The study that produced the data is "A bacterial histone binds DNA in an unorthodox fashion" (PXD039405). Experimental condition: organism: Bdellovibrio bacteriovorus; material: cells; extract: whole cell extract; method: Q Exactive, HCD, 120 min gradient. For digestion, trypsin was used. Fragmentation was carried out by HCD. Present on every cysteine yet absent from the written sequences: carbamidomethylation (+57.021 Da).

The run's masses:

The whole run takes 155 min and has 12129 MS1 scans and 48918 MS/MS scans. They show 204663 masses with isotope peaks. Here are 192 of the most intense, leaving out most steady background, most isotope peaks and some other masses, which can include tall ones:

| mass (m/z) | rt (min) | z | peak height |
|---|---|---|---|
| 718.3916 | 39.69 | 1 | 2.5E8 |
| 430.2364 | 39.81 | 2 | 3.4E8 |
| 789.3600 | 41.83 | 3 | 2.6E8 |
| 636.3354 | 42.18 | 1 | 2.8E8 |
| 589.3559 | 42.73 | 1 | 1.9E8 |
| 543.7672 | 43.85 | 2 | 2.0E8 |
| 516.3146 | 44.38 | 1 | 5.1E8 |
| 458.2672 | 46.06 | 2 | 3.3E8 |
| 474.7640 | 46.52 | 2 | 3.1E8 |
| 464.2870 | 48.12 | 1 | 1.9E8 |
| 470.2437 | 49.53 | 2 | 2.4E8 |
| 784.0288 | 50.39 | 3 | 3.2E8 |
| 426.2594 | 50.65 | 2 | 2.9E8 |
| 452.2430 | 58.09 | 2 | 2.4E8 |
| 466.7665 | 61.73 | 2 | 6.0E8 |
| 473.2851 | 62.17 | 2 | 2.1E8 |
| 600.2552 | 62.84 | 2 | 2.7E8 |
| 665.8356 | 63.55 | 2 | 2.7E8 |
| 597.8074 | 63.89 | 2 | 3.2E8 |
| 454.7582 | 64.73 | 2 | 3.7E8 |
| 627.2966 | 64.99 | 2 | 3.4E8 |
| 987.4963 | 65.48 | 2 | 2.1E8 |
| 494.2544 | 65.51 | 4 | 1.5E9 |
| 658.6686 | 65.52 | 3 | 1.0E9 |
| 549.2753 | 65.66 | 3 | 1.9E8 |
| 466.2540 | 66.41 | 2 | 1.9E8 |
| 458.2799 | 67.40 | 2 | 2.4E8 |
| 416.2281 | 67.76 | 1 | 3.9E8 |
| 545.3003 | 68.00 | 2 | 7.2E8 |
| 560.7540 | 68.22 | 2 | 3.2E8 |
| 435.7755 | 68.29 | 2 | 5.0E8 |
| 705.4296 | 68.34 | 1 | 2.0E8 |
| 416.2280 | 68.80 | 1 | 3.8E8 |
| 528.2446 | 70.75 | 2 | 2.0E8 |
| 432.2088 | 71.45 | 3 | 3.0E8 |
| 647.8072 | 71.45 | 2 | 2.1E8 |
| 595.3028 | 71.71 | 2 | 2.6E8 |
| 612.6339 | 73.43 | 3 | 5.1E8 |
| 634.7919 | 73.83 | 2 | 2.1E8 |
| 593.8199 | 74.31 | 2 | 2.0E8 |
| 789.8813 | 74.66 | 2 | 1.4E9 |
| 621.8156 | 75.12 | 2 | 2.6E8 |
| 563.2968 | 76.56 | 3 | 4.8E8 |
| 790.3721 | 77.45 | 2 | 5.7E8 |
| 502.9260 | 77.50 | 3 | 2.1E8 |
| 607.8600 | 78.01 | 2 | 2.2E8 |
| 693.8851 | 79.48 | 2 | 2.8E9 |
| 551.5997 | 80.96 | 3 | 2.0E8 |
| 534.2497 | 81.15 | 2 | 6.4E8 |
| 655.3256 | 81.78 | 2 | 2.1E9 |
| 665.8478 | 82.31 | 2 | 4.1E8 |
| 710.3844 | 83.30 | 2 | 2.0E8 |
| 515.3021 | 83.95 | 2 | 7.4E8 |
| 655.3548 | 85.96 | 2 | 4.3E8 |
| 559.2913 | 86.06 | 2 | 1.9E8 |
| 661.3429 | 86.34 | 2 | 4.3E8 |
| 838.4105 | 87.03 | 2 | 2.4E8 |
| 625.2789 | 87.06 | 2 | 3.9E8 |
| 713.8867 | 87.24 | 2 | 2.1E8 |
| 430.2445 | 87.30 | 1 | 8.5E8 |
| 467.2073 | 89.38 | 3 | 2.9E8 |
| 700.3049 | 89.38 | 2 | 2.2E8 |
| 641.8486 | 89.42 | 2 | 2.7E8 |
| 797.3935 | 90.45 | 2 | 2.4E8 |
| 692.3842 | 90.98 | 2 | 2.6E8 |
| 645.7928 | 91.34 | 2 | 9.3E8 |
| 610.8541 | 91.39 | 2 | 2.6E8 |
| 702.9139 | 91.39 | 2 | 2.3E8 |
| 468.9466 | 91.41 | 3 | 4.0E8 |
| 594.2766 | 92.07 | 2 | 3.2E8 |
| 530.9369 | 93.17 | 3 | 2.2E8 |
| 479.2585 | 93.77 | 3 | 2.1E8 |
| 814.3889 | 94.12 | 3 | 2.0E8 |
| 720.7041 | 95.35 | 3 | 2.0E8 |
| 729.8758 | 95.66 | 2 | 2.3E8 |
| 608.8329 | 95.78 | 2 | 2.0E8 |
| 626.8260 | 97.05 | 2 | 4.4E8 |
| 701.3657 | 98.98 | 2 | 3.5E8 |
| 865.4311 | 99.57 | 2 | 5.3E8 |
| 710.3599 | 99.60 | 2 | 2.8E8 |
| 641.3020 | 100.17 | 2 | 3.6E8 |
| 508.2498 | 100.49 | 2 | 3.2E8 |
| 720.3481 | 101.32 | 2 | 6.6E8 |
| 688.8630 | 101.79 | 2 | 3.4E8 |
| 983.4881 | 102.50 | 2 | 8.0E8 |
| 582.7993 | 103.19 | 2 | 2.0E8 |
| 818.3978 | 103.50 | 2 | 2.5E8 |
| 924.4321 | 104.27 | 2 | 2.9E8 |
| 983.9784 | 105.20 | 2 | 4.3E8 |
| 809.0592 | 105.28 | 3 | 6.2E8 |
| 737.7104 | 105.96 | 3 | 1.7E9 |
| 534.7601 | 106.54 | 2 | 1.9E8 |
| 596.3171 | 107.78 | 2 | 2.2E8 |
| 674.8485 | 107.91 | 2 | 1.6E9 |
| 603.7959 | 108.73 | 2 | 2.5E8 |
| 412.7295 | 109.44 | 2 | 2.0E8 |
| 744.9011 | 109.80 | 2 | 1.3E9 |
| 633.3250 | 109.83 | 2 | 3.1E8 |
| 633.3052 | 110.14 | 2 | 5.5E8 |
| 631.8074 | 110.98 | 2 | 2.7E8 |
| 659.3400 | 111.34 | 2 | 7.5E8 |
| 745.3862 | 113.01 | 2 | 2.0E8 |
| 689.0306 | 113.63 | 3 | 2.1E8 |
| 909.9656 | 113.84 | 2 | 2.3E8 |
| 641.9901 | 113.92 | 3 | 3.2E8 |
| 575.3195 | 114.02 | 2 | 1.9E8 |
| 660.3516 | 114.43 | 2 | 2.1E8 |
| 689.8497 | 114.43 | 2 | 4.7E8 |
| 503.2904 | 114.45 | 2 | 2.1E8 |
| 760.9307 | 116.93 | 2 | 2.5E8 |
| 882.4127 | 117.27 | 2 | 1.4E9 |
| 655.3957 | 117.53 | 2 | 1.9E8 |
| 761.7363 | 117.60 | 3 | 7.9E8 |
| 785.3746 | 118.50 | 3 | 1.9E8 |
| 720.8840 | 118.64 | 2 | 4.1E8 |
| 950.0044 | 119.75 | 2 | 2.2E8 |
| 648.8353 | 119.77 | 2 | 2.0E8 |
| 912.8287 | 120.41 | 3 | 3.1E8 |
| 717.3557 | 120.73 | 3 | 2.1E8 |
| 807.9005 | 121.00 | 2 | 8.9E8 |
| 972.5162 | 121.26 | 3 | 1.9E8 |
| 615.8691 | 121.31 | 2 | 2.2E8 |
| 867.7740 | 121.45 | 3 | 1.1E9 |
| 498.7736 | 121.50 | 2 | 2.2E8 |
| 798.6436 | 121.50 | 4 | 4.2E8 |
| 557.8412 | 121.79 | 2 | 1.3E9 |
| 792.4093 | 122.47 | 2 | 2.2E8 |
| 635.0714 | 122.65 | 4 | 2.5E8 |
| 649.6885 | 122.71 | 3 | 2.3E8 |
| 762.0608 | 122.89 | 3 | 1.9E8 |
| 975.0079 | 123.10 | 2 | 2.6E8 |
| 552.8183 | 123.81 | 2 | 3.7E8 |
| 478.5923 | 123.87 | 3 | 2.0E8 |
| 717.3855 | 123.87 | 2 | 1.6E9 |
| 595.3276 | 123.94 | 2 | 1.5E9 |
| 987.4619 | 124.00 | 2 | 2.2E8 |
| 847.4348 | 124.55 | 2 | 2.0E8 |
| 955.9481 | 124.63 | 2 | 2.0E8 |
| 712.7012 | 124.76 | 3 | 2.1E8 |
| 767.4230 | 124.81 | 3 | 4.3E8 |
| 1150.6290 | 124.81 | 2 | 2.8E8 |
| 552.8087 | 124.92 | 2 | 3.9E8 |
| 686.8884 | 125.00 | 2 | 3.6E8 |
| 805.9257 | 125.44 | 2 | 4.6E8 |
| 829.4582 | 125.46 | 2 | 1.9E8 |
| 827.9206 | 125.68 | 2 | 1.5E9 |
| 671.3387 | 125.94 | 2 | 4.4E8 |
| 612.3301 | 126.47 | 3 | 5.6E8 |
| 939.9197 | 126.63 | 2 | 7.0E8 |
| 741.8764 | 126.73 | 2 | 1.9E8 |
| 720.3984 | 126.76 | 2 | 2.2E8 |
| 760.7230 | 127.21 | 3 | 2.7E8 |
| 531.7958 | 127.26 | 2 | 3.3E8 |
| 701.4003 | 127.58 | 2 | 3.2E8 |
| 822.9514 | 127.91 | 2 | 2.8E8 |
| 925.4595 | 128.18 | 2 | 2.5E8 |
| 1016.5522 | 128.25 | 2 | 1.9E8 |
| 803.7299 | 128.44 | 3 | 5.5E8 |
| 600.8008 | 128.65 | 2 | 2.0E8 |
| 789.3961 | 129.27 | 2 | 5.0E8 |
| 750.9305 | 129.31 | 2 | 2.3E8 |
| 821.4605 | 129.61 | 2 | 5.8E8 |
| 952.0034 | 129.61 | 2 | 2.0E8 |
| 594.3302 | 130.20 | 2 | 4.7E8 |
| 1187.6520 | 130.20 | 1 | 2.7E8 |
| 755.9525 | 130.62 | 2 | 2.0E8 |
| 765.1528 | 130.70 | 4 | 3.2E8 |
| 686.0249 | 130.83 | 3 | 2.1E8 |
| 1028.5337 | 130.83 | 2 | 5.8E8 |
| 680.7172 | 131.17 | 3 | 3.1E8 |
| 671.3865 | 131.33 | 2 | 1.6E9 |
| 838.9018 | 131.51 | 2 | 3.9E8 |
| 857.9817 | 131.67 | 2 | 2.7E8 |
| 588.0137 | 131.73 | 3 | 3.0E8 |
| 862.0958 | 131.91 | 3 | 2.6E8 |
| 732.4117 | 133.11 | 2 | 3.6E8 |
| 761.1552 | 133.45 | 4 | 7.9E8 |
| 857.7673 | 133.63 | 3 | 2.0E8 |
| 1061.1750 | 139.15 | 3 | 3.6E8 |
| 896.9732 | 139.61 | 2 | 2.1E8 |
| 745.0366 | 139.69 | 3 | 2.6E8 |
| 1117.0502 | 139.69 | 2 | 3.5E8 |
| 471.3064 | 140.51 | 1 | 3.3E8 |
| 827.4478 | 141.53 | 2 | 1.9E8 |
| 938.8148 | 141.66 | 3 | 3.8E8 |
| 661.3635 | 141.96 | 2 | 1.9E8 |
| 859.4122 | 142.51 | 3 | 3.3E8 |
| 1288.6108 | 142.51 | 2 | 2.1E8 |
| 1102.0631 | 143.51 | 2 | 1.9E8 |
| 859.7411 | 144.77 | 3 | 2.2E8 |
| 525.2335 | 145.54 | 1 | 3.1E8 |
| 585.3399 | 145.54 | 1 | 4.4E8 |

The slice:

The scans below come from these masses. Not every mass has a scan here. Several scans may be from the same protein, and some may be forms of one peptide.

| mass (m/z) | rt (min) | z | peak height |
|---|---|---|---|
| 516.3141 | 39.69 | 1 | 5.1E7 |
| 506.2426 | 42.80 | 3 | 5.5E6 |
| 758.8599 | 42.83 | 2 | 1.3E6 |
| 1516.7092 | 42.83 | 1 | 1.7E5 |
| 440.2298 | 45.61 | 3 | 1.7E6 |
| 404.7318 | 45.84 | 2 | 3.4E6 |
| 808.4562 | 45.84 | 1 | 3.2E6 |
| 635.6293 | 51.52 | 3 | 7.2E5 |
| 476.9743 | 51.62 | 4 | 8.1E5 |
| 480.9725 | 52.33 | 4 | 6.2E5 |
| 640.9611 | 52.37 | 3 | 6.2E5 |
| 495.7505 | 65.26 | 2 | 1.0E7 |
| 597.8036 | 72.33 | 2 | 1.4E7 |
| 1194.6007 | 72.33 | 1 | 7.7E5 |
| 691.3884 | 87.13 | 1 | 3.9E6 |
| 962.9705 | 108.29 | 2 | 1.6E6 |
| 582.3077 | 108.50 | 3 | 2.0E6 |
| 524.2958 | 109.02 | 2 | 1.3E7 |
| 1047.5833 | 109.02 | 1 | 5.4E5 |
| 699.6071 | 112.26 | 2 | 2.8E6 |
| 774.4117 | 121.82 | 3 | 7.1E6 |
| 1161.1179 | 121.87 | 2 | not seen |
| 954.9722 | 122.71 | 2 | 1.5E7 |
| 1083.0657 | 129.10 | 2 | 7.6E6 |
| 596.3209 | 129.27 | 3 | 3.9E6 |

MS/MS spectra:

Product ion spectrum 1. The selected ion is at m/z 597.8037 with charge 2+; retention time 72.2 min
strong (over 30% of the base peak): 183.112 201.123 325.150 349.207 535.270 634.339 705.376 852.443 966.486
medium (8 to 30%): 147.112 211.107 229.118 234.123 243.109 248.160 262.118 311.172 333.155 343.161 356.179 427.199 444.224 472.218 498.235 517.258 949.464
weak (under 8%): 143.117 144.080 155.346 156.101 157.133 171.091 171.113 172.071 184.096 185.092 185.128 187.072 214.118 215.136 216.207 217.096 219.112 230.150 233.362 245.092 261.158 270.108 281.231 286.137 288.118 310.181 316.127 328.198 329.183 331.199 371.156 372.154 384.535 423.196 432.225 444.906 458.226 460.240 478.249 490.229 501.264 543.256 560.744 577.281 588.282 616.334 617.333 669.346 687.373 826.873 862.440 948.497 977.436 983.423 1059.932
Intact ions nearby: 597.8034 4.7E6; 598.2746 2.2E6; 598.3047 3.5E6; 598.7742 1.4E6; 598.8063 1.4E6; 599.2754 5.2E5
Fragment ions: 147.112 [y1+ +K]; 248.160 [y2+ +T]; 349.207 [y3+ +T]; 478.249 [y4+ +E]; 535.270 [y5+ +G]; 634.339 [y6+ +V]; 705.376 [y7+ +A]; 852.443 [y8+ +F]; 966.486 [y9+ +N]; 229.118 [b2+ +EV]; 343.161 [b3+ +N]; 490.229 [b4+ +F]; 230.150 [y2-H2O+]; 331.199 [y3-H2O+]; 460.240 [y4-H2O+]; 517.258 [y5-H2O+]; 616.334 [y6-H2O+]; 949.464 [y9-NH3+]; 211.107 [b2-H2O+]; 325.150 [b3-H2O+]; 472.218 [b4-H2O+]; 543.256 [b5-H2O+]; 201.123 [a2+]; 143.117 [AV-CO internal]; 171.113 [AV internal]; 187.072 [GE internal]; 214.118 [VN internal]; 219.112 [FA internal]; 234.123 [NF-CO internal]; 262.118 [NF internal]; 270.108 [GET-H2O internal]; 286.137 [VGE internal]; 288.118 [GET internal]; 333.155 [NFA internal]; 432.225 [VNFA internal]
Possible peptides:
1. EVNFAVGETTK (confidence 0.99)

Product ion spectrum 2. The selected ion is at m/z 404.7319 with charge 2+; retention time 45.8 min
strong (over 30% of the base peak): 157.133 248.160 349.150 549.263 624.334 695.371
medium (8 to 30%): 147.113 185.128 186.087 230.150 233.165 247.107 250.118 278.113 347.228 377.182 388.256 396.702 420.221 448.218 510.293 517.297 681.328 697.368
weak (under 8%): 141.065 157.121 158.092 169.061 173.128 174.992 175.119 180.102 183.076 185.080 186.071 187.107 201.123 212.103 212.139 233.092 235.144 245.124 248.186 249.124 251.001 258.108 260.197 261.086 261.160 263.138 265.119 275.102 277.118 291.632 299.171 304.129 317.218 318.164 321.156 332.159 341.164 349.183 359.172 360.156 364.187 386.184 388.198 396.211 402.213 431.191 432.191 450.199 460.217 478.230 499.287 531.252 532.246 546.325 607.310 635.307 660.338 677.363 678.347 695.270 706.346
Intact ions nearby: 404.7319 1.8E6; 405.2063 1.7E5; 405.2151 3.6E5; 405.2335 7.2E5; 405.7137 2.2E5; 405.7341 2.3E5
Fragment ions: 147.113 [y1+ +K]; 248.160 [y2+ +T]; 347.228 [y3+ +V]; 510.293 [y4+ +Y]; 624.334 [y5+ +N]; 695.371 [y6+ +A]; 185.128 [b2+ +IA]; 299.171 [b3+ +N]; 230.150 [y2-H2O+]; 607.310 [y5-NH3+]; 677.363 [y6-H2O+]; 678.347 [y6-NH3+]; 157.133 [a2+]; 158.092 [AN-CO internal]; 173.128 [VT-CO internal]; 186.087 [AN internal]; 201.123 [VT internal]; 235.144 [YV-CO internal]; 250.118 [NY-CO internal]; 263.138 [YV internal]; 278.113 [NY internal]; 349.150 [ANY internal]; 364.187 [YVT internal]; 377.182 [NYV internal]; 448.218 [ANYV internal]; 478.230 [NYVT internal]
Possible peptides:
1. IANYVTK (confidence 0.99)

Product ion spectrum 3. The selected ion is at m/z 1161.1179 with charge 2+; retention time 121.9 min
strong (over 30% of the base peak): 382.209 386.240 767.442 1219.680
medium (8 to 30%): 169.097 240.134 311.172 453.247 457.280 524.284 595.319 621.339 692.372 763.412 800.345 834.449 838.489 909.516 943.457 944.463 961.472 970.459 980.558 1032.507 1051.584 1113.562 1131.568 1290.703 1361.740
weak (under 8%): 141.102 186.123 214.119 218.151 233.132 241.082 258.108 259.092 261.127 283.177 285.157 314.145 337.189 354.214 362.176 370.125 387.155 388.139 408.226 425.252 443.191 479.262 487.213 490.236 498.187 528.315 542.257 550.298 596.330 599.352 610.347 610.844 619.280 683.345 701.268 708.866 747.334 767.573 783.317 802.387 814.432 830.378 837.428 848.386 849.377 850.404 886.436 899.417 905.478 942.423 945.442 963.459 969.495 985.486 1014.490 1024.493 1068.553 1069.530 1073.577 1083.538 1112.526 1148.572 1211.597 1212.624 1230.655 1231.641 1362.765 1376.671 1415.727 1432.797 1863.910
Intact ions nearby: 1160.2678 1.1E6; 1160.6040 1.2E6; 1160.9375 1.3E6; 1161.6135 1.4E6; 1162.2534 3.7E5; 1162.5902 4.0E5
Fragment ions: 886.436 [b8+]; 985.486 [b9+ +V]; 1148.572 [b10+ +Y]; 1376.671 [b12+ +LD]; 1863.910 [b17+]; 802.387 [b15-H2O++]
Possible peptides:
1. RLSTPDTDVYLDGTSLEVIVK (confidence 0.90)

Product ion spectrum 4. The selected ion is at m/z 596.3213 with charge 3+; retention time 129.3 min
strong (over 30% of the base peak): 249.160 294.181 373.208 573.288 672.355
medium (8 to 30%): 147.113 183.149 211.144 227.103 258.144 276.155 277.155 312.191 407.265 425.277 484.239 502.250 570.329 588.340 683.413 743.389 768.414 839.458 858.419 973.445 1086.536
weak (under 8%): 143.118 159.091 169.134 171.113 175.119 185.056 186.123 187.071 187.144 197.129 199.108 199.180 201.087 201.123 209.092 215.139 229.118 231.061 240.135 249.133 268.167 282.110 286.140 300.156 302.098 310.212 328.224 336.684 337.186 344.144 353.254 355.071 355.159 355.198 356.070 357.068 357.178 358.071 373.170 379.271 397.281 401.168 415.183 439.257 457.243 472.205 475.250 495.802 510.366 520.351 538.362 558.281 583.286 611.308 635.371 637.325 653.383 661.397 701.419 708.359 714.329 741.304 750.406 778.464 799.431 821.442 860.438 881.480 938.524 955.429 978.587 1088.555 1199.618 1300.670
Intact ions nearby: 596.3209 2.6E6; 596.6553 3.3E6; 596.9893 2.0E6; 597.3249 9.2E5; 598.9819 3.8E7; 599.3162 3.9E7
Fragment ions: 147.113 [y1+ +K]; 276.155 [y2+ +E]; 373.208 [y3+ +P]; 502.250 [y4+ +E]; 573.288 [y5+ +A]; 672.355 [y6+ +V]; 336.684 [y6++]; 743.389 [y7+ +A]; 858.419 [y8+ +D]; 973.445 [y9+ +D]; 1086.536 [y10+ +L]; 1199.618 [y11+ +I]; 1300.670 [y12+ +T]; 277.155 [b2+ +YI]; 588.340 [b5+ +PLT]; 701.419 [b6+ +I]; 258.144 [y2-H2O+]; 355.198 [y3-H2O+]; 484.239 [y4-H2O+]; 955.429 [y9-H2O+]; 570.329 [b5-H2O+]; 683.413 [b6-H2O+]; 249.160 [a2+]; 143.118 [AV-CO internal]; 171.113 [AV internal]; 183.149 [IP-CO internal]; 187.071 [DA internal]; 187.144 [LT-CO internal]; 197.129 [LT-H2O internal]; 199.108 [EP-CO internal]; 201.087 [AE internal]; 201.123 [LD-CO internal]; 209.092 [EP-H2O internal]; 211.144 [IP internal]; 215.139 [LT internal]; 227.103 [EP internal]; 229.118 [LD internal]; 231.061 [DD internal]; 286.140 [DAV internal]; 294.181 [PLT-H2O internal]; 300.156 [VAE internal]; 302.098 [DDA internal]; 310.212 [LTI-H2O internal]; 312.191 [PLT internal]; 328.224 [LTI internal]; 344.144 [LDD internal]; 357.178 [DAVA internal]; 401.168 [DDAV internal]; 415.183 [LDDA internal]; 425.277 [IPLT internal]; 538.362 [PLTIL internal]; 653.383 [PLTILD internal]
Possible peptides:
1. YIPLTILDDAVAEPEK (confidence 0.99)

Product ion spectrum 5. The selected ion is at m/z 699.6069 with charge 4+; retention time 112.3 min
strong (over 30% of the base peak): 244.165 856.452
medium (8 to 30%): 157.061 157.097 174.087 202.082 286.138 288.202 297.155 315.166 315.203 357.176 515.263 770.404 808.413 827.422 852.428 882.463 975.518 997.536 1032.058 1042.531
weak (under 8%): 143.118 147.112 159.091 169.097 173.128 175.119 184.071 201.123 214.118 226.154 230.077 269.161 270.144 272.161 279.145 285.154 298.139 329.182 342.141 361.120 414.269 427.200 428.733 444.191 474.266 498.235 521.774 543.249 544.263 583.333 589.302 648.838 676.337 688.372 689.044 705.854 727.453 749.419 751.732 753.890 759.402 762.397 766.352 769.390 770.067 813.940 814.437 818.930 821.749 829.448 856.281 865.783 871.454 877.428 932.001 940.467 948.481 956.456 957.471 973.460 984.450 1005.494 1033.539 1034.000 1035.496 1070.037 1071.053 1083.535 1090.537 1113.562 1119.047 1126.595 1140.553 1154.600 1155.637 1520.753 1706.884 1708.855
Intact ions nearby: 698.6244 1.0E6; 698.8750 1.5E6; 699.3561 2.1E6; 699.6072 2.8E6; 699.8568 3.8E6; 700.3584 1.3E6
Fragment ions: 147.112 [y1+ +K]; 244.165 [y2+ +P]; 315.203 [y3+ +A]; 414.269 [y4+ +V]; 749.419 [y14++]; 813.940 [y15++ +E]; 882.463 [y16++ +H]; 932.001 [y17++ +V]; 975.518 [y18++ +S]; 1032.058 [y19++ +L]; 688.372 [y19+++]; 1154.600 [y22++ +GGM]; 770.067 [y22+++]; 808.413 [y23+++ +N(deam)]; 202.082 [b2+ +NS]; 315.166 [b3+ +L]; 226.154 [y2-H2O+]; 184.071 [b2-H2O+]; 297.155 [b3-H2O+]; 298.139 [b3-NH3+]; 174.087 [a2+]; 230.077 [GN(deam)G internal]; 286.138 [LGN(deam) internal]; 361.120 [N(deam)GGM internal]; 770.404 [y22+++ isotope]; 814.437 [y15++ isotope]
Possible peptides:
1. NSLGN(deam)GGMLSVHEVLIRDDDSAVVAPK isolated at M+1 (confidence 0.85)
2. something else (confidence 0.15)

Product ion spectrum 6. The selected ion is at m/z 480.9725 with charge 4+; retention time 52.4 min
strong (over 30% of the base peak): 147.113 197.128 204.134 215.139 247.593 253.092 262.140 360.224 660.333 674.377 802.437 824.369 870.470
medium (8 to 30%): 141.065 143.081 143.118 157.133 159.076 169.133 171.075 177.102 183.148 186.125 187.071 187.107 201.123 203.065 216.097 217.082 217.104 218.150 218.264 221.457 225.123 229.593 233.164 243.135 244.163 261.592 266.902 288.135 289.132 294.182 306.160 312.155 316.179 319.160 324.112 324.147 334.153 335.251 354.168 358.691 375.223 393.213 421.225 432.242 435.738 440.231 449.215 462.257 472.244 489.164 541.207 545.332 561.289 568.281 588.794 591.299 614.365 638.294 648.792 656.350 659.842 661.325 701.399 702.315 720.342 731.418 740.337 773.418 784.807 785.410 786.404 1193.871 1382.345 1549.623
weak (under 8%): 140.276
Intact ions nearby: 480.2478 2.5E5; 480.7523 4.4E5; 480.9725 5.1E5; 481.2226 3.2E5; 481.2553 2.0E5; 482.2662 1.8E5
Fragment ions: 147.113 [y1+ +K]; 204.134 [y2+ +G]; 360.224 [y4+ +GV]; 660.333 [y8+]; 773.418 [y9+ +L]; 870.470 [y10+ +P]; 435.738 [y10++]; 659.842 [y14++]; 440.231 [y14+++]; 489.164 [b4+]; 186.125 [y2-H2O+]; 187.107 [y2-NH3+]; 472.244 [y5-NH3+]; 141.065 [b2-CH4SO+]; 324.112 [b3-H2O+]; 312.155 [PVD internal]; 449.215 [PVDH internal]
Possible peptides:
1. GM(ox)HM(ox)NPVDHPLGGGEGVGK (confidence 0.90)

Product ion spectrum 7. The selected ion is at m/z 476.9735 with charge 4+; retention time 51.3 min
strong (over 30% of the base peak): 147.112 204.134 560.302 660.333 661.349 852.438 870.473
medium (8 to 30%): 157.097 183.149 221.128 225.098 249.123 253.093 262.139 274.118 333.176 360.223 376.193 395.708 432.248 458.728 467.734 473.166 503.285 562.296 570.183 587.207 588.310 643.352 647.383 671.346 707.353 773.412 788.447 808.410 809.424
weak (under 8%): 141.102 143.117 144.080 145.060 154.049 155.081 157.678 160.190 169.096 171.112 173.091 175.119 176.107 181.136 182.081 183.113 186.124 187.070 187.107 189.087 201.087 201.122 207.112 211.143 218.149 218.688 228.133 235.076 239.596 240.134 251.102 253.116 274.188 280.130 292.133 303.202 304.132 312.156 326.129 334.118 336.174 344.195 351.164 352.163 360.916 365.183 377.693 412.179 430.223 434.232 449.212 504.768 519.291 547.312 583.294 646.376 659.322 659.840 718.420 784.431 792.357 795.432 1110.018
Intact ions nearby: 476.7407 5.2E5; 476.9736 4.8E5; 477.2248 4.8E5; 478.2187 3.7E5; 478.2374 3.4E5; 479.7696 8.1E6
Relative to scan 6, the neutral mass is about 16.00 Da lighter. Recurring here: scan 6's y1+, y2+, y4+, y8+, y9+, y10+ and y14++. Moved by the same mass: scan 6's b4+ to 473.166.
Fragment ions: 147.112 [y1+ +K]; 204.134 [y2+ +G]; 303.202 [y3+ +V]; 360.223 [y4+ +G]; 660.333 [y8+]; 773.412 [y9+ +L]; 870.473 [y10+ +P]; 659.840 [y14++]; 326.129 [b3+ +GMH]; 473.166 [b4+ +M(ox)]; 587.207 [b5+ +N]; 186.124 [y2-H2O+]; 187.107 [y2-NH3+]; 570.183 [b5-NH3+]; 334.118 [b6-NH3++]; 228.133 [LGG internal]; 312.156 [PVD internal]; 352.163 [VDH internal]; 449.212 [PVDH internal]
Possible peptides:
1. GMHM(ox)NPVDHPLGGGEGVGK (confidence 0.90)
2. GM(ox)HMNPVDHPLGGGEGVGK (confidence 0.10)
The peaks do not settle the modification site.

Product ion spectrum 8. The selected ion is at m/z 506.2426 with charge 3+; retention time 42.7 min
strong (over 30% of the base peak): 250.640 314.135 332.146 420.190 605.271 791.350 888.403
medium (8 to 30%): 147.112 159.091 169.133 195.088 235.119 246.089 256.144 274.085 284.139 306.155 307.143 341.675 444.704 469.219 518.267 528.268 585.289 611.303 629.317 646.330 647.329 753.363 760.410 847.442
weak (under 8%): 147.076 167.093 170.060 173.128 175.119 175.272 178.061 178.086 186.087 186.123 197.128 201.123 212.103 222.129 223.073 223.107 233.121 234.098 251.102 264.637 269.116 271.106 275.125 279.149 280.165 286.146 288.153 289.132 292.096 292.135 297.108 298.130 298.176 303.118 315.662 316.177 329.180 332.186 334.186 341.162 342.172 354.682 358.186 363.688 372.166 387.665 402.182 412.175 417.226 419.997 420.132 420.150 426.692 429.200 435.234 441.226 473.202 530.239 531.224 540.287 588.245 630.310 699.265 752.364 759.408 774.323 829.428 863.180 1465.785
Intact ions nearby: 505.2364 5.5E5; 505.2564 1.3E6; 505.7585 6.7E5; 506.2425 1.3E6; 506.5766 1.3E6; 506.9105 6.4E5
Fragment ions: 147.112 [y1+ +K]; 307.143 [y2+ +C]; 420.190 [y3+ +P(ox)]; 605.271 [y5+ +GQ]; 791.350 [y6+ +W]; 888.403 [y7+ +P]; 444.704 [y7++]; 195.088 [b2+ +GH]; 332.146 [b3+ +H]; 429.200 [b4+ +P]; 528.268 [b5+ +V]; 264.637 [b5++]; 629.317 [b6+ +T]; 363.688 [b7++ +P]; 289.132 [y2-H2O+]; 402.182 [y3-H2O+]; 530.239 [y4-H2O+]; 531.224 [y4-NH3+]; 588.245 [y5-NH3+]; 774.323 [y6-NH3+]; 387.665 [y6-NH3++]; 314.135 [b3-H2O+]; 611.303 [b6-H2O+]; 306.155 [b6-H2O++]; 354.682 [b7-H2O++]; 167.093 [a2+]; 169.133 [PV-CO internal]; 173.128 [VT-CO internal]; 186.087 [GQ internal]; 197.128 [PV internal]; 201.123 [VT internal]; 235.119 [HP internal]; 246.089 [P(ox)C-CO internal]; 256.144 [PW-CO internal]; 274.085 [P(ox)C internal]; 275.125 [HH internal]; 280.165 [PVT-H2O internal]; 284.139 [PW internal]; 298.176 [PVT internal]; 334.186 [HPV internal]; 341.162 [PWG internal]; 372.166 [WGQ internal]; 435.234 [HPVT internal]; 469.219 [PWGQ internal]; 159.091 [Imm-W]
Possible peptides:
1. GHHPVTPWGQP(ox)CK (confidence 0.90)

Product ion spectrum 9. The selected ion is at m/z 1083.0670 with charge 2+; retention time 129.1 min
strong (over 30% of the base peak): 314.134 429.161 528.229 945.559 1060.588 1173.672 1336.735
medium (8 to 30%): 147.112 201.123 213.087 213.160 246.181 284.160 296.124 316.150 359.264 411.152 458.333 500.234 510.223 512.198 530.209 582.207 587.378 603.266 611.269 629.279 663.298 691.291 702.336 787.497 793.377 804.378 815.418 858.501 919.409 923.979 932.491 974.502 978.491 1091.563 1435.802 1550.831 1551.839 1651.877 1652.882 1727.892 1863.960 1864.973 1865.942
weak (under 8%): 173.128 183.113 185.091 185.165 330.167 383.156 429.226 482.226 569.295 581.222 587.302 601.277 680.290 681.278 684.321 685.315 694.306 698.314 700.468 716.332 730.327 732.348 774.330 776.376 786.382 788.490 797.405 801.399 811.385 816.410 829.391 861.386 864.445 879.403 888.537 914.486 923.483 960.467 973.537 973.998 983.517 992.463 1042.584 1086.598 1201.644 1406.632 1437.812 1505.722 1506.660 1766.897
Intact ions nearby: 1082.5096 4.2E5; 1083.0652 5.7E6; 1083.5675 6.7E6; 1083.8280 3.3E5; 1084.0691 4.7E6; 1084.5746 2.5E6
Compared with scan 3, this peptide measures about 156.10 Da lighter. Shifted by that mass: scan 3's b8+ to 730.327 (b7+ here), b9+ to 829.391 (b8+ here), b10+ to 992.463 (b9+ here).
Fragment ions: 147.112 [y1+ +K]; 246.181 [y2+ +V]; 359.264 [y3+ +I]; 458.333 [y4+ +V]; 587.378 [y5+ +E]; 700.468 [y6+ +L]; 787.497 [y7+ +S]; 888.537 [y8+ +T]; 945.559 [y9+ +G]; 1060.588 [y10+ +D]; 1173.672 [y11+ +L]; 1336.735 [y12+ +Y]; 1435.802 [y13+ +V]; 1550.831 [y14+ +D]; 1651.877 [y15+ +T]; 1766.897 [y16+ +D]; 1863.960 [y17+ +P]; 932.491 [y17++]; 201.123 [b2+ +LS]; 730.327 [b7+]; 829.391 [b8+ +V]; 992.463 [b9+ +Y]; 1042.584 [y10-H2O+]; 923.483 [y17-H2O++]; 923.979 [y17-NH3++]; 973.998 [y18-H2O++]; 974.502 [y18-NH3++]; 183.113 [b2-H2O+]; 284.160 [b3-H2O+]; 811.385 [b8-H2O+]; 173.128 [a2+]; 801.399 [a8+]; 185.091 [PD-CO internal]; 185.165 [VI-CO internal]; 213.087 [PD internal]; 213.160 [VI internal]; 296.124 [TPD-H2O internal]; 314.134 [TPD internal]; 316.150 [TDV internal]; 330.167 [SLE internal]; 429.161 [PDTD internal]; 528.229 [PDTDV internal]; 691.291 [PDTDVY internal]; 1551.839 [y14+ isotope]; 1652.882 [y15+ isotope]; 1864.973 [y17+ isotope]
Possible peptides:
1. LSTPDTDVYLDGTSLEVIVK (confidence 0.99)

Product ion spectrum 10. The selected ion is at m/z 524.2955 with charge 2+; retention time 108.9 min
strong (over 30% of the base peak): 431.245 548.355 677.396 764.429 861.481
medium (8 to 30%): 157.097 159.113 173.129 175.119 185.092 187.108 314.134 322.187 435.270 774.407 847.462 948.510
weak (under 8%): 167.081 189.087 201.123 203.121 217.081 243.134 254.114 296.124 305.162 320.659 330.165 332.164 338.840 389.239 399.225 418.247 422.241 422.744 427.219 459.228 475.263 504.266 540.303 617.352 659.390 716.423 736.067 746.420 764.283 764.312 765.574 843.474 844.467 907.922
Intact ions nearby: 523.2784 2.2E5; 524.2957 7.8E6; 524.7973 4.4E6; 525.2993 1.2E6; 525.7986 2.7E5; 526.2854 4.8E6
Fragment ions: 175.119 [y1+ +R]; 322.187 [y2+ +F]; 435.270 [y3+ +L]; 548.355 [y4+ +L]; 677.396 [y5+ +E]; 764.429 [y6+ +S]; 861.481 [y7+ +P]; 431.245 [y7++]; 948.510 [y8+ +S]; 187.108 [b2+ +VS]; 305.162 [y2-NH3+]; 418.247 [y3-NH3+]; 659.390 [y5-H2O+]; 746.420 [y6-H2O+]; 843.474 [y7-H2O+]; 422.241 [y7-H2O++]; 159.113 [a2+]; 157.097 [SP-CO internal]; 167.081 [SP-H2O internal]; 185.092 [SP internal]; 189.087 [SE-CO internal]; 217.081 [SE internal]; 243.134 [EL internal]; 296.124 [PSE-H2O internal]; 314.134 [PSE internal]; 330.165 [SEL internal]; 427.219 [PSEL internal]; 540.303 [PSELL internal]
Possible peptides:
1. VSPSELLFR (confidence 0.99)

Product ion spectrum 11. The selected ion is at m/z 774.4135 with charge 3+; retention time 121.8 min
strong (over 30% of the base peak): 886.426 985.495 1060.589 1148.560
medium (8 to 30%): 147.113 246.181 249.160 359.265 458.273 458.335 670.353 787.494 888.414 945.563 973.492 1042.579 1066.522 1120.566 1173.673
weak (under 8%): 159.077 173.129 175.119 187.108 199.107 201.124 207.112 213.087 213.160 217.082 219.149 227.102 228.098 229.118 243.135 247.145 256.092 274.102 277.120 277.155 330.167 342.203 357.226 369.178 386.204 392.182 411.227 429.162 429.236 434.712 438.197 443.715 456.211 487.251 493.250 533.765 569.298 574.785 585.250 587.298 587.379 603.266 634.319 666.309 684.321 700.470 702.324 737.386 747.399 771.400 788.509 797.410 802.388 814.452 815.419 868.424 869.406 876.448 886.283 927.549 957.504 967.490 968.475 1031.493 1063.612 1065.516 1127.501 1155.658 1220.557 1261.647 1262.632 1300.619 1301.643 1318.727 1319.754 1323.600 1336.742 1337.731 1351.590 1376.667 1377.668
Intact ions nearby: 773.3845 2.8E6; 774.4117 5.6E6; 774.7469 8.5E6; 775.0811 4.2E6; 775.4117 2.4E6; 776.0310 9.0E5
The same neutral mass as scan 3, at another charge and at about the same time. Recurring here: that scan's b8+, b9+, b10+ and b12+.
Fragment ions: 147.113 [y1+ +K]; 246.181 [y2+ +V]; 359.265 [y3+ +I]; 458.335 [y4+ +V]; 587.379 [y5+ +E]; 787.494 [y7+ +SL]; 945.563 [y9+ +GT]; 1060.589 [y10+ +D]; 1173.673 [y11+ +L]; 1336.742 [y12+ +Y]; 357.226 [b3+ +RLS]; 458.273 [b4+ +T]; 670.353 [b6+ +PD]; 771.400 [b7+ +T]; 386.204 [b7++]; 886.426 [b8+ +D]; 443.715 [b8++]; 985.495 [b9+ +V]; 493.250 [b9++]; 1148.560 [b10+ +Y]; 574.785 [b10++]; 1261.647 [b11+ +L]; 1376.667 [b12+ +D]; 927.549 [y9-H2O+]; 1042.579 [y10-H2O+]; 1155.658 [y11-H2O+]; 1318.727 [y12-H2O+]; 868.424 [b8-H2O+]; 869.406 [b8-NH3+]; 434.712 [b8-H2O++]; 967.490 [b9-H2O+]; 968.475 [b9-NH3+]; 802.388 [b15-H2O++]; 957.504 [a9+]; 1120.566 [a10+]; 159.077 [GT internal]; 173.129 [LS-CO internal]; 199.107 [TP internal]; 201.124 [LS internal]; 213.087 [PD internal]; 213.160 [VI internal]; 217.082 [DT internal]; 229.118 [LD internal]; 243.135 [LE internal]; 249.160 [YL-CO internal]; 256.092 [DGT-H2O internal]; 274.102 [DGT internal]; 277.155 [YL internal]; 330.167 [SLE internal]; 342.203 [LEV internal]; 429.162 [PDTD internal]; 429.236 [SLEV internal]; 1377.668 [b12+ isotope]
Possible peptides:
1. RLSTPDTDVYLDGTSLEVIVK (confidence 0.99)
Apparently also in the isolation window: DYLELRDDEAMPEISGDISR [z=3] - 175.119 [y1+]; 392.182 [b3+]; 634.319 [y6+]; 747.399 [y7+]; 876.448 [y8+]; 973.492 [y9+]; 1351.590 [b11+]

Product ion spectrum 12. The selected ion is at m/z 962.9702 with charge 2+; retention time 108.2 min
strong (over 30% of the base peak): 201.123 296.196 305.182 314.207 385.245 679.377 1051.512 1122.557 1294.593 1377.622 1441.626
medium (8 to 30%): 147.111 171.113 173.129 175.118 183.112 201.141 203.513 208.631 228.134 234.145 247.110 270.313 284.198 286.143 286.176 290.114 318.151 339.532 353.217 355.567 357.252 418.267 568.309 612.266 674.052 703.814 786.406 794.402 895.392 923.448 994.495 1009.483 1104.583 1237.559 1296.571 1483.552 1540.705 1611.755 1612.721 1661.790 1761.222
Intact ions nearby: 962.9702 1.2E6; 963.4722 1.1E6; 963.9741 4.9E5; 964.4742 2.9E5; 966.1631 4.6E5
Fragment ions: 147.111 [y1+ +K]; 234.145 [y2+ +S]; 305.182 [y3+ +A]; 418.267 [y4+ +L]; 679.377 [y6+ +FN]; 794.402 [y7+ +D]; 923.448 [y8+ +E]; 994.495 [y9+ +A]; 1051.512 [y10+ +G]; 1122.557 [y11+ +A]; 1237.559 [y12+ +D]; 1294.593 [y13+ +G]; 1441.626 [y14+ +M(ox)]; 1540.705 [y15+ +V]; 1611.755 [y16+ +A]; 201.123 [b2+ +VT]; 314.207 [b3+ +I]; 385.245 [b4+ +A]; 1377.622 [y14-CH4SO+]; 183.112 [b2-H2O+]; 296.196 [b3-H2O+]; 173.129 [a2+]; 357.252 [a4+]; 171.113 [AV internal]; 228.134 [NL internal]; 247.110 [VM(ox) internal]; 284.198 [IAV internal]; 286.176 [TIA internal]; 318.151 [AVM(ox) internal]
Possible peptides:
1. VTIAVM(ox)GDAGAEDFNLASK (confidence 0.99)

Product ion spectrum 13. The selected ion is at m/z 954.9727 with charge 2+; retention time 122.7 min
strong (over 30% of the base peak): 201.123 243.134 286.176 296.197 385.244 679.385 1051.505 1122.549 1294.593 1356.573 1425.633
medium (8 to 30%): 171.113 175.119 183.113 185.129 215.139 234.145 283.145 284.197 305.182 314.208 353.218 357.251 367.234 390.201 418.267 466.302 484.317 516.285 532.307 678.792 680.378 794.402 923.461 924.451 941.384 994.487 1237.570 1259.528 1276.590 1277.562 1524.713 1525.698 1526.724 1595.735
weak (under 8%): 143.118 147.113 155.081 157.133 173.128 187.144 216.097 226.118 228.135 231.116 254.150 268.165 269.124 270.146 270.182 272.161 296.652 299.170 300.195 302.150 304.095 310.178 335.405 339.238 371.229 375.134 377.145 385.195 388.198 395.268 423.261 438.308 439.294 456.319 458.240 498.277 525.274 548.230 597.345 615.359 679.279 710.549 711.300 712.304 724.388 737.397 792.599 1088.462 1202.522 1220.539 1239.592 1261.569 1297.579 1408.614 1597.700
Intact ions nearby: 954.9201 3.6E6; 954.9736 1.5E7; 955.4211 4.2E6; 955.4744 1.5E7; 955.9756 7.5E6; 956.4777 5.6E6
Compared with scan 12, this peptide measures about 15.99 Da lighter. Shared peaks include that scan's y4+, y6+, y7+, y9+, y10+, y11+, y12+ and y13+. Moved by the same mass: that scan's y14+ to 1425.633, y15+ to 1524.713, y16+ to 1595.735.
Fragment ions: 147.113 [y1+ +K]; 234.145 [y2+ +S]; 305.182 [y3+ +A]; 418.267 [y4+ +L]; 532.307 [y5+ +N]; 679.385 [y6+ +F]; 794.402 [y7+ +D]; 994.487 [y9+ +AE]; 1051.505 [y10+ +G]; 1122.549 [y11+ +A]; 1237.570 [y12+ +D]; 1294.593 [y13+ +G]; 1425.633 [y14+ +M]; 1524.713 [y15+ +V]; 1595.735 [y16+ +A]; 201.123 [b2+ +VT]; 314.208 [b3+ +I]; 385.244 [b4+ +A]; 484.317 [b5+ +V]; 615.359 [b6+ +M]; 1220.539 [y12-NH3+]; 1276.590 [y13-H2O+]; 1277.562 [y13-NH3+]; 1408.614 [y14-NH3+]; 183.113 [b2-H2O+]; 296.197 [b3-H2O+]; 367.234 [b4-H2O+]; 466.302 [b5-H2O+]; 597.345 [b6-H2O+]; 173.128 [a2+]; 357.251 [a4+]; 456.319 [a5+]; 143.118 [AV-CO internal]; 157.133 [IA-CO internal]; 171.113 [AV internal]; 185.129 [IA internal]; 187.144 [TI-CO internal]; 215.139 [TI internal]; 228.135 [NL internal]; 231.116 [VM internal]; 254.150 [LAS-H2O internal]; 268.165 [TIA-H2O internal]; 272.161 [LAS internal]; 284.197 [IAV internal]; 286.176 [TIA internal]; 299.170 [NLA internal]; 304.095 [MGD internal]; 375.134 [MGDA internal]; 377.145 [DFN internal]
Possible peptides:
1. VTIAVMGDAGAEDFNLASK (confidence 0.99)

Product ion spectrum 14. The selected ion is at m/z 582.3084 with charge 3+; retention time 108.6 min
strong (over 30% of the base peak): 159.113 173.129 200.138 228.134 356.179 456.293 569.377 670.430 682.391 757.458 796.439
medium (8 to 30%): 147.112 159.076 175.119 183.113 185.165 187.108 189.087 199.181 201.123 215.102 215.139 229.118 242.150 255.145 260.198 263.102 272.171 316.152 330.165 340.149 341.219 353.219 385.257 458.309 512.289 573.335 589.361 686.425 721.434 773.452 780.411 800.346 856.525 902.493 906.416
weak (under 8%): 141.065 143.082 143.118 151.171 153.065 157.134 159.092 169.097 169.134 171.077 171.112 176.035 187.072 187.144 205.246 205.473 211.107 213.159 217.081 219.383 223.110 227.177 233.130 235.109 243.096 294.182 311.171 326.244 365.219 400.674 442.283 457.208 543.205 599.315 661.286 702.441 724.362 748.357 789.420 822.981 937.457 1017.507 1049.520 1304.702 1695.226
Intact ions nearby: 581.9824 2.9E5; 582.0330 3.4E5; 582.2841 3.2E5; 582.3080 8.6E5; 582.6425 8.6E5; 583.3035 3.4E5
Fragment ions: 175.119 [y1+ +R]; 272.171 [y2+ +P]; 385.257 [y3+ +L]; 456.293 [y4+ +A]; 569.377 [y5+ +L]; 670.430 [y6+ +T]; 757.458 [y7+ +S]; 856.525 [y8+ +V]; 215.102 [b2+ +VD]; 255.145 [y2-NH3+]; 800.346 [b9-H2O+]; 187.108 [a2+]
Possible peptides:
1. VDADTTGASAVSTLALPR (confidence 0.99)

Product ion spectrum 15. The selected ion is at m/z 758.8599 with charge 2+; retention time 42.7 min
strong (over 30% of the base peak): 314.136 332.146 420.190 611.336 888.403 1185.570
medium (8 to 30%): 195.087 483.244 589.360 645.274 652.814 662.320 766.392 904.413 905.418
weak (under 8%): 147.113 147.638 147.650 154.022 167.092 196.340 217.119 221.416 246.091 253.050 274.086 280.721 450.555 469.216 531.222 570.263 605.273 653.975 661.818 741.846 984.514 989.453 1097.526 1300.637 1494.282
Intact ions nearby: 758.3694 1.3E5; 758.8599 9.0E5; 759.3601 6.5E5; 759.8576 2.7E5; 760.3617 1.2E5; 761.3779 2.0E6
Same neutral mass as scan 8, at another charge and at about the same time. The peaks in common include that scan's b2+, b3+, y1+, y3+, y5+ and y7+.
Fragment ions: 147.113 [y1+ +K]; 420.190 [y3+ +P(ox)C]; 605.273 [y5+ +GQ]; 888.403 [y7+ +PW]; 989.453 [y8+ +T]; 1185.570 [y10+ +PV]; 661.818 [y11++ +H]; 195.087 [b2+ +GH]; 332.146 [b3+ +H]; 1097.526 [b10+]; 531.222 [y4-NH3+]; 652.814 [y11-H2O++]; 314.136 [b3-H2O+]; 167.092 [a2+]; 246.091 [P(ox)C-CO internal]; 274.086 [P(ox)C internal]; 469.216 [PWGQ internal]
Possible peptides:
1. GHHPVTPWGQP(ox)CK (confidence 0.90)

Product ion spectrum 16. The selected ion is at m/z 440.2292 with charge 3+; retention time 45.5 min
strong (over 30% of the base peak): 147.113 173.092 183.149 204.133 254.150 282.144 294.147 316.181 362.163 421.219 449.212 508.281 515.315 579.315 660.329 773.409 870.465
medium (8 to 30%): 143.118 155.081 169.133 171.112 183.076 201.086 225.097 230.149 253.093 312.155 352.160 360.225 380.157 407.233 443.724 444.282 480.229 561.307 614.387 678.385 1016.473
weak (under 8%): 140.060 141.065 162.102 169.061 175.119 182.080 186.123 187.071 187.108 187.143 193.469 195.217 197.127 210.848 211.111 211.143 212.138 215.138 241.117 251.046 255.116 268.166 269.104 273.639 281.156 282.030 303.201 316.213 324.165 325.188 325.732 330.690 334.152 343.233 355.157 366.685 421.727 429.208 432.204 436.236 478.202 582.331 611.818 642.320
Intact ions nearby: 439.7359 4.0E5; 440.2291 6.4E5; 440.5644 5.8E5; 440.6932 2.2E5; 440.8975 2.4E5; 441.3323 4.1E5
Against scan 7, this peptide measures about 586.20 Da lighter. The peaks in common include scan 7's y1+, y2+, y3+, y4+, y8+ and y10+.
Fragment ions: 147.113 [y1+ +K]; 204.133 [y2+ +G]; 303.201 [y3+ +V]; 360.225 [y4+ +G]; 660.329 [y8+]; 870.465 [y10+ +PL]; 197.127 [b2+ +PV]; 312.155 [b3+ +D]; 449.212 [b4+ +H]; 273.639 [b5++ +P]; 480.229 [b10++]; 1016.473 [b11+ +G]; 186.123 [y2-H2O+]; 187.108 [y2-NH3+]; 642.320 [y8-H2O+]; 294.147 [b3-H2O+]; 169.133 [a2+]; 421.219 [a4+]; 268.166 [PLG internal]; 325.188 [PLGG internal]; 352.160 [VDH internal]
Possible peptides:
1. PVDHPLGGGEGVGK (confidence 0.99)

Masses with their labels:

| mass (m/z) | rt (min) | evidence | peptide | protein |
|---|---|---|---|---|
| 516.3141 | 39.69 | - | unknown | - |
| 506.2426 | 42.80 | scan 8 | GHHPVTPWGQP(ox)CK | rplB |
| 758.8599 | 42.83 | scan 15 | GHHPVTPWGQP(ox)CK | rplB |
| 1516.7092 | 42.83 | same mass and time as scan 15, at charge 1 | GHHPVTPWGQP(ox)CK | rplB |
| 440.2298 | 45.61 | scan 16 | PVDHPLGGGEGVGK | rplB |
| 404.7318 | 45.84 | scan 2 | IANYVTK | Putative UVB-resistance protein (Q6MKB8) |
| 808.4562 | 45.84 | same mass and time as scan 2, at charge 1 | IANYVTK | Putative UVB-resistance protein (Q6MKB8) |
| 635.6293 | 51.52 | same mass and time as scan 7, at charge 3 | GMHM(ox)NPVDHPLGGGEGVGK (site uncertain) | rplB |
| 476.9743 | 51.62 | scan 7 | GMHM(ox)NPVDHPLGGGEGVGK (site uncertain) | rplB |
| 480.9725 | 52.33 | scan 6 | GM(ox)HM(ox)NPVDHPLGGGEGVGK | rplB |
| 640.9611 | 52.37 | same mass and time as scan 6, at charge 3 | GM(ox)HM(ox)NPVDHPLGGGEGVGK | rplB |
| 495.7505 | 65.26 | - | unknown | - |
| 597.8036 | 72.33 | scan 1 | EVNFAVGETTK | Putative UVB-resistance protein (Q6MKB8) |
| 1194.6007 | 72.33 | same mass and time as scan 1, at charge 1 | EVNFAVGETTK | Putative UVB-resistance protein (Q6MKB8) |
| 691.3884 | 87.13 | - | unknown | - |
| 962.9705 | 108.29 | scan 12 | VTIAVM(ox)GDAGAEDFNLASK | Putative UVB-resistance protein (Q6MKB8) |
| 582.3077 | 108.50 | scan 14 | VDADTTGASAVSTLALPR | Putative UVB-resistance protein (Q6MKB8) |
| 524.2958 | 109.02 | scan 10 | VSPSELLFR | Putative UVB-resistance protein (Q6MKB8) |
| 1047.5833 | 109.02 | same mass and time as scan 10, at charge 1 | VSPSELLFR | Putative UVB-resistance protein (Q6MKB8) |
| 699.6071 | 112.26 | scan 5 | NSLGN(deam)GGMLSVHEVLIRDDDSAVVAPK isolated at M+1 | Putative UVB-resistance protein (Q6MKB8) |
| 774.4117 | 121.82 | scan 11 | RLSTPDTDVYLDGTSLEVIVK | Putative UVB-resistance protein (Q6MKB8) |
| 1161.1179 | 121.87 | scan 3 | RLSTPDTDVYLDGTSLEVIVK | Putative UVB-resistance protein (Q6MKB8) |
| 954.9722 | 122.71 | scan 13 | VTIAVMGDAGAEDFNLASK | Putative UVB-resistance protein (Q6MKB8) |
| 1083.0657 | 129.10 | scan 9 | LSTPDTDVYLDGTSLEVIVK | Putative UVB-resistance protein (Q6MKB8) |
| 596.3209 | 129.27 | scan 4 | YIPLTILDDAVAEPEK | Putative UVB-resistance protein (Q6MKB8) |

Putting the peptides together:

- Scans 1, 2, 3, 4, 5, 9, 10, 11, 12, 13 and 14: 9 peptides of Putative UVB-resistance protein (Bd2486, Q6MKB8). These scans cover residues 55-72, 193-213, 236-251, 338-383 and 392-418 of its 1128 residues.
- Scans 6, 7, 8, 15 and 16: 3 peptides of Large ribosomal subunit protein uL2 (rplB, Q6MJ17). These scans cover residues 222-253 of its 272 residues.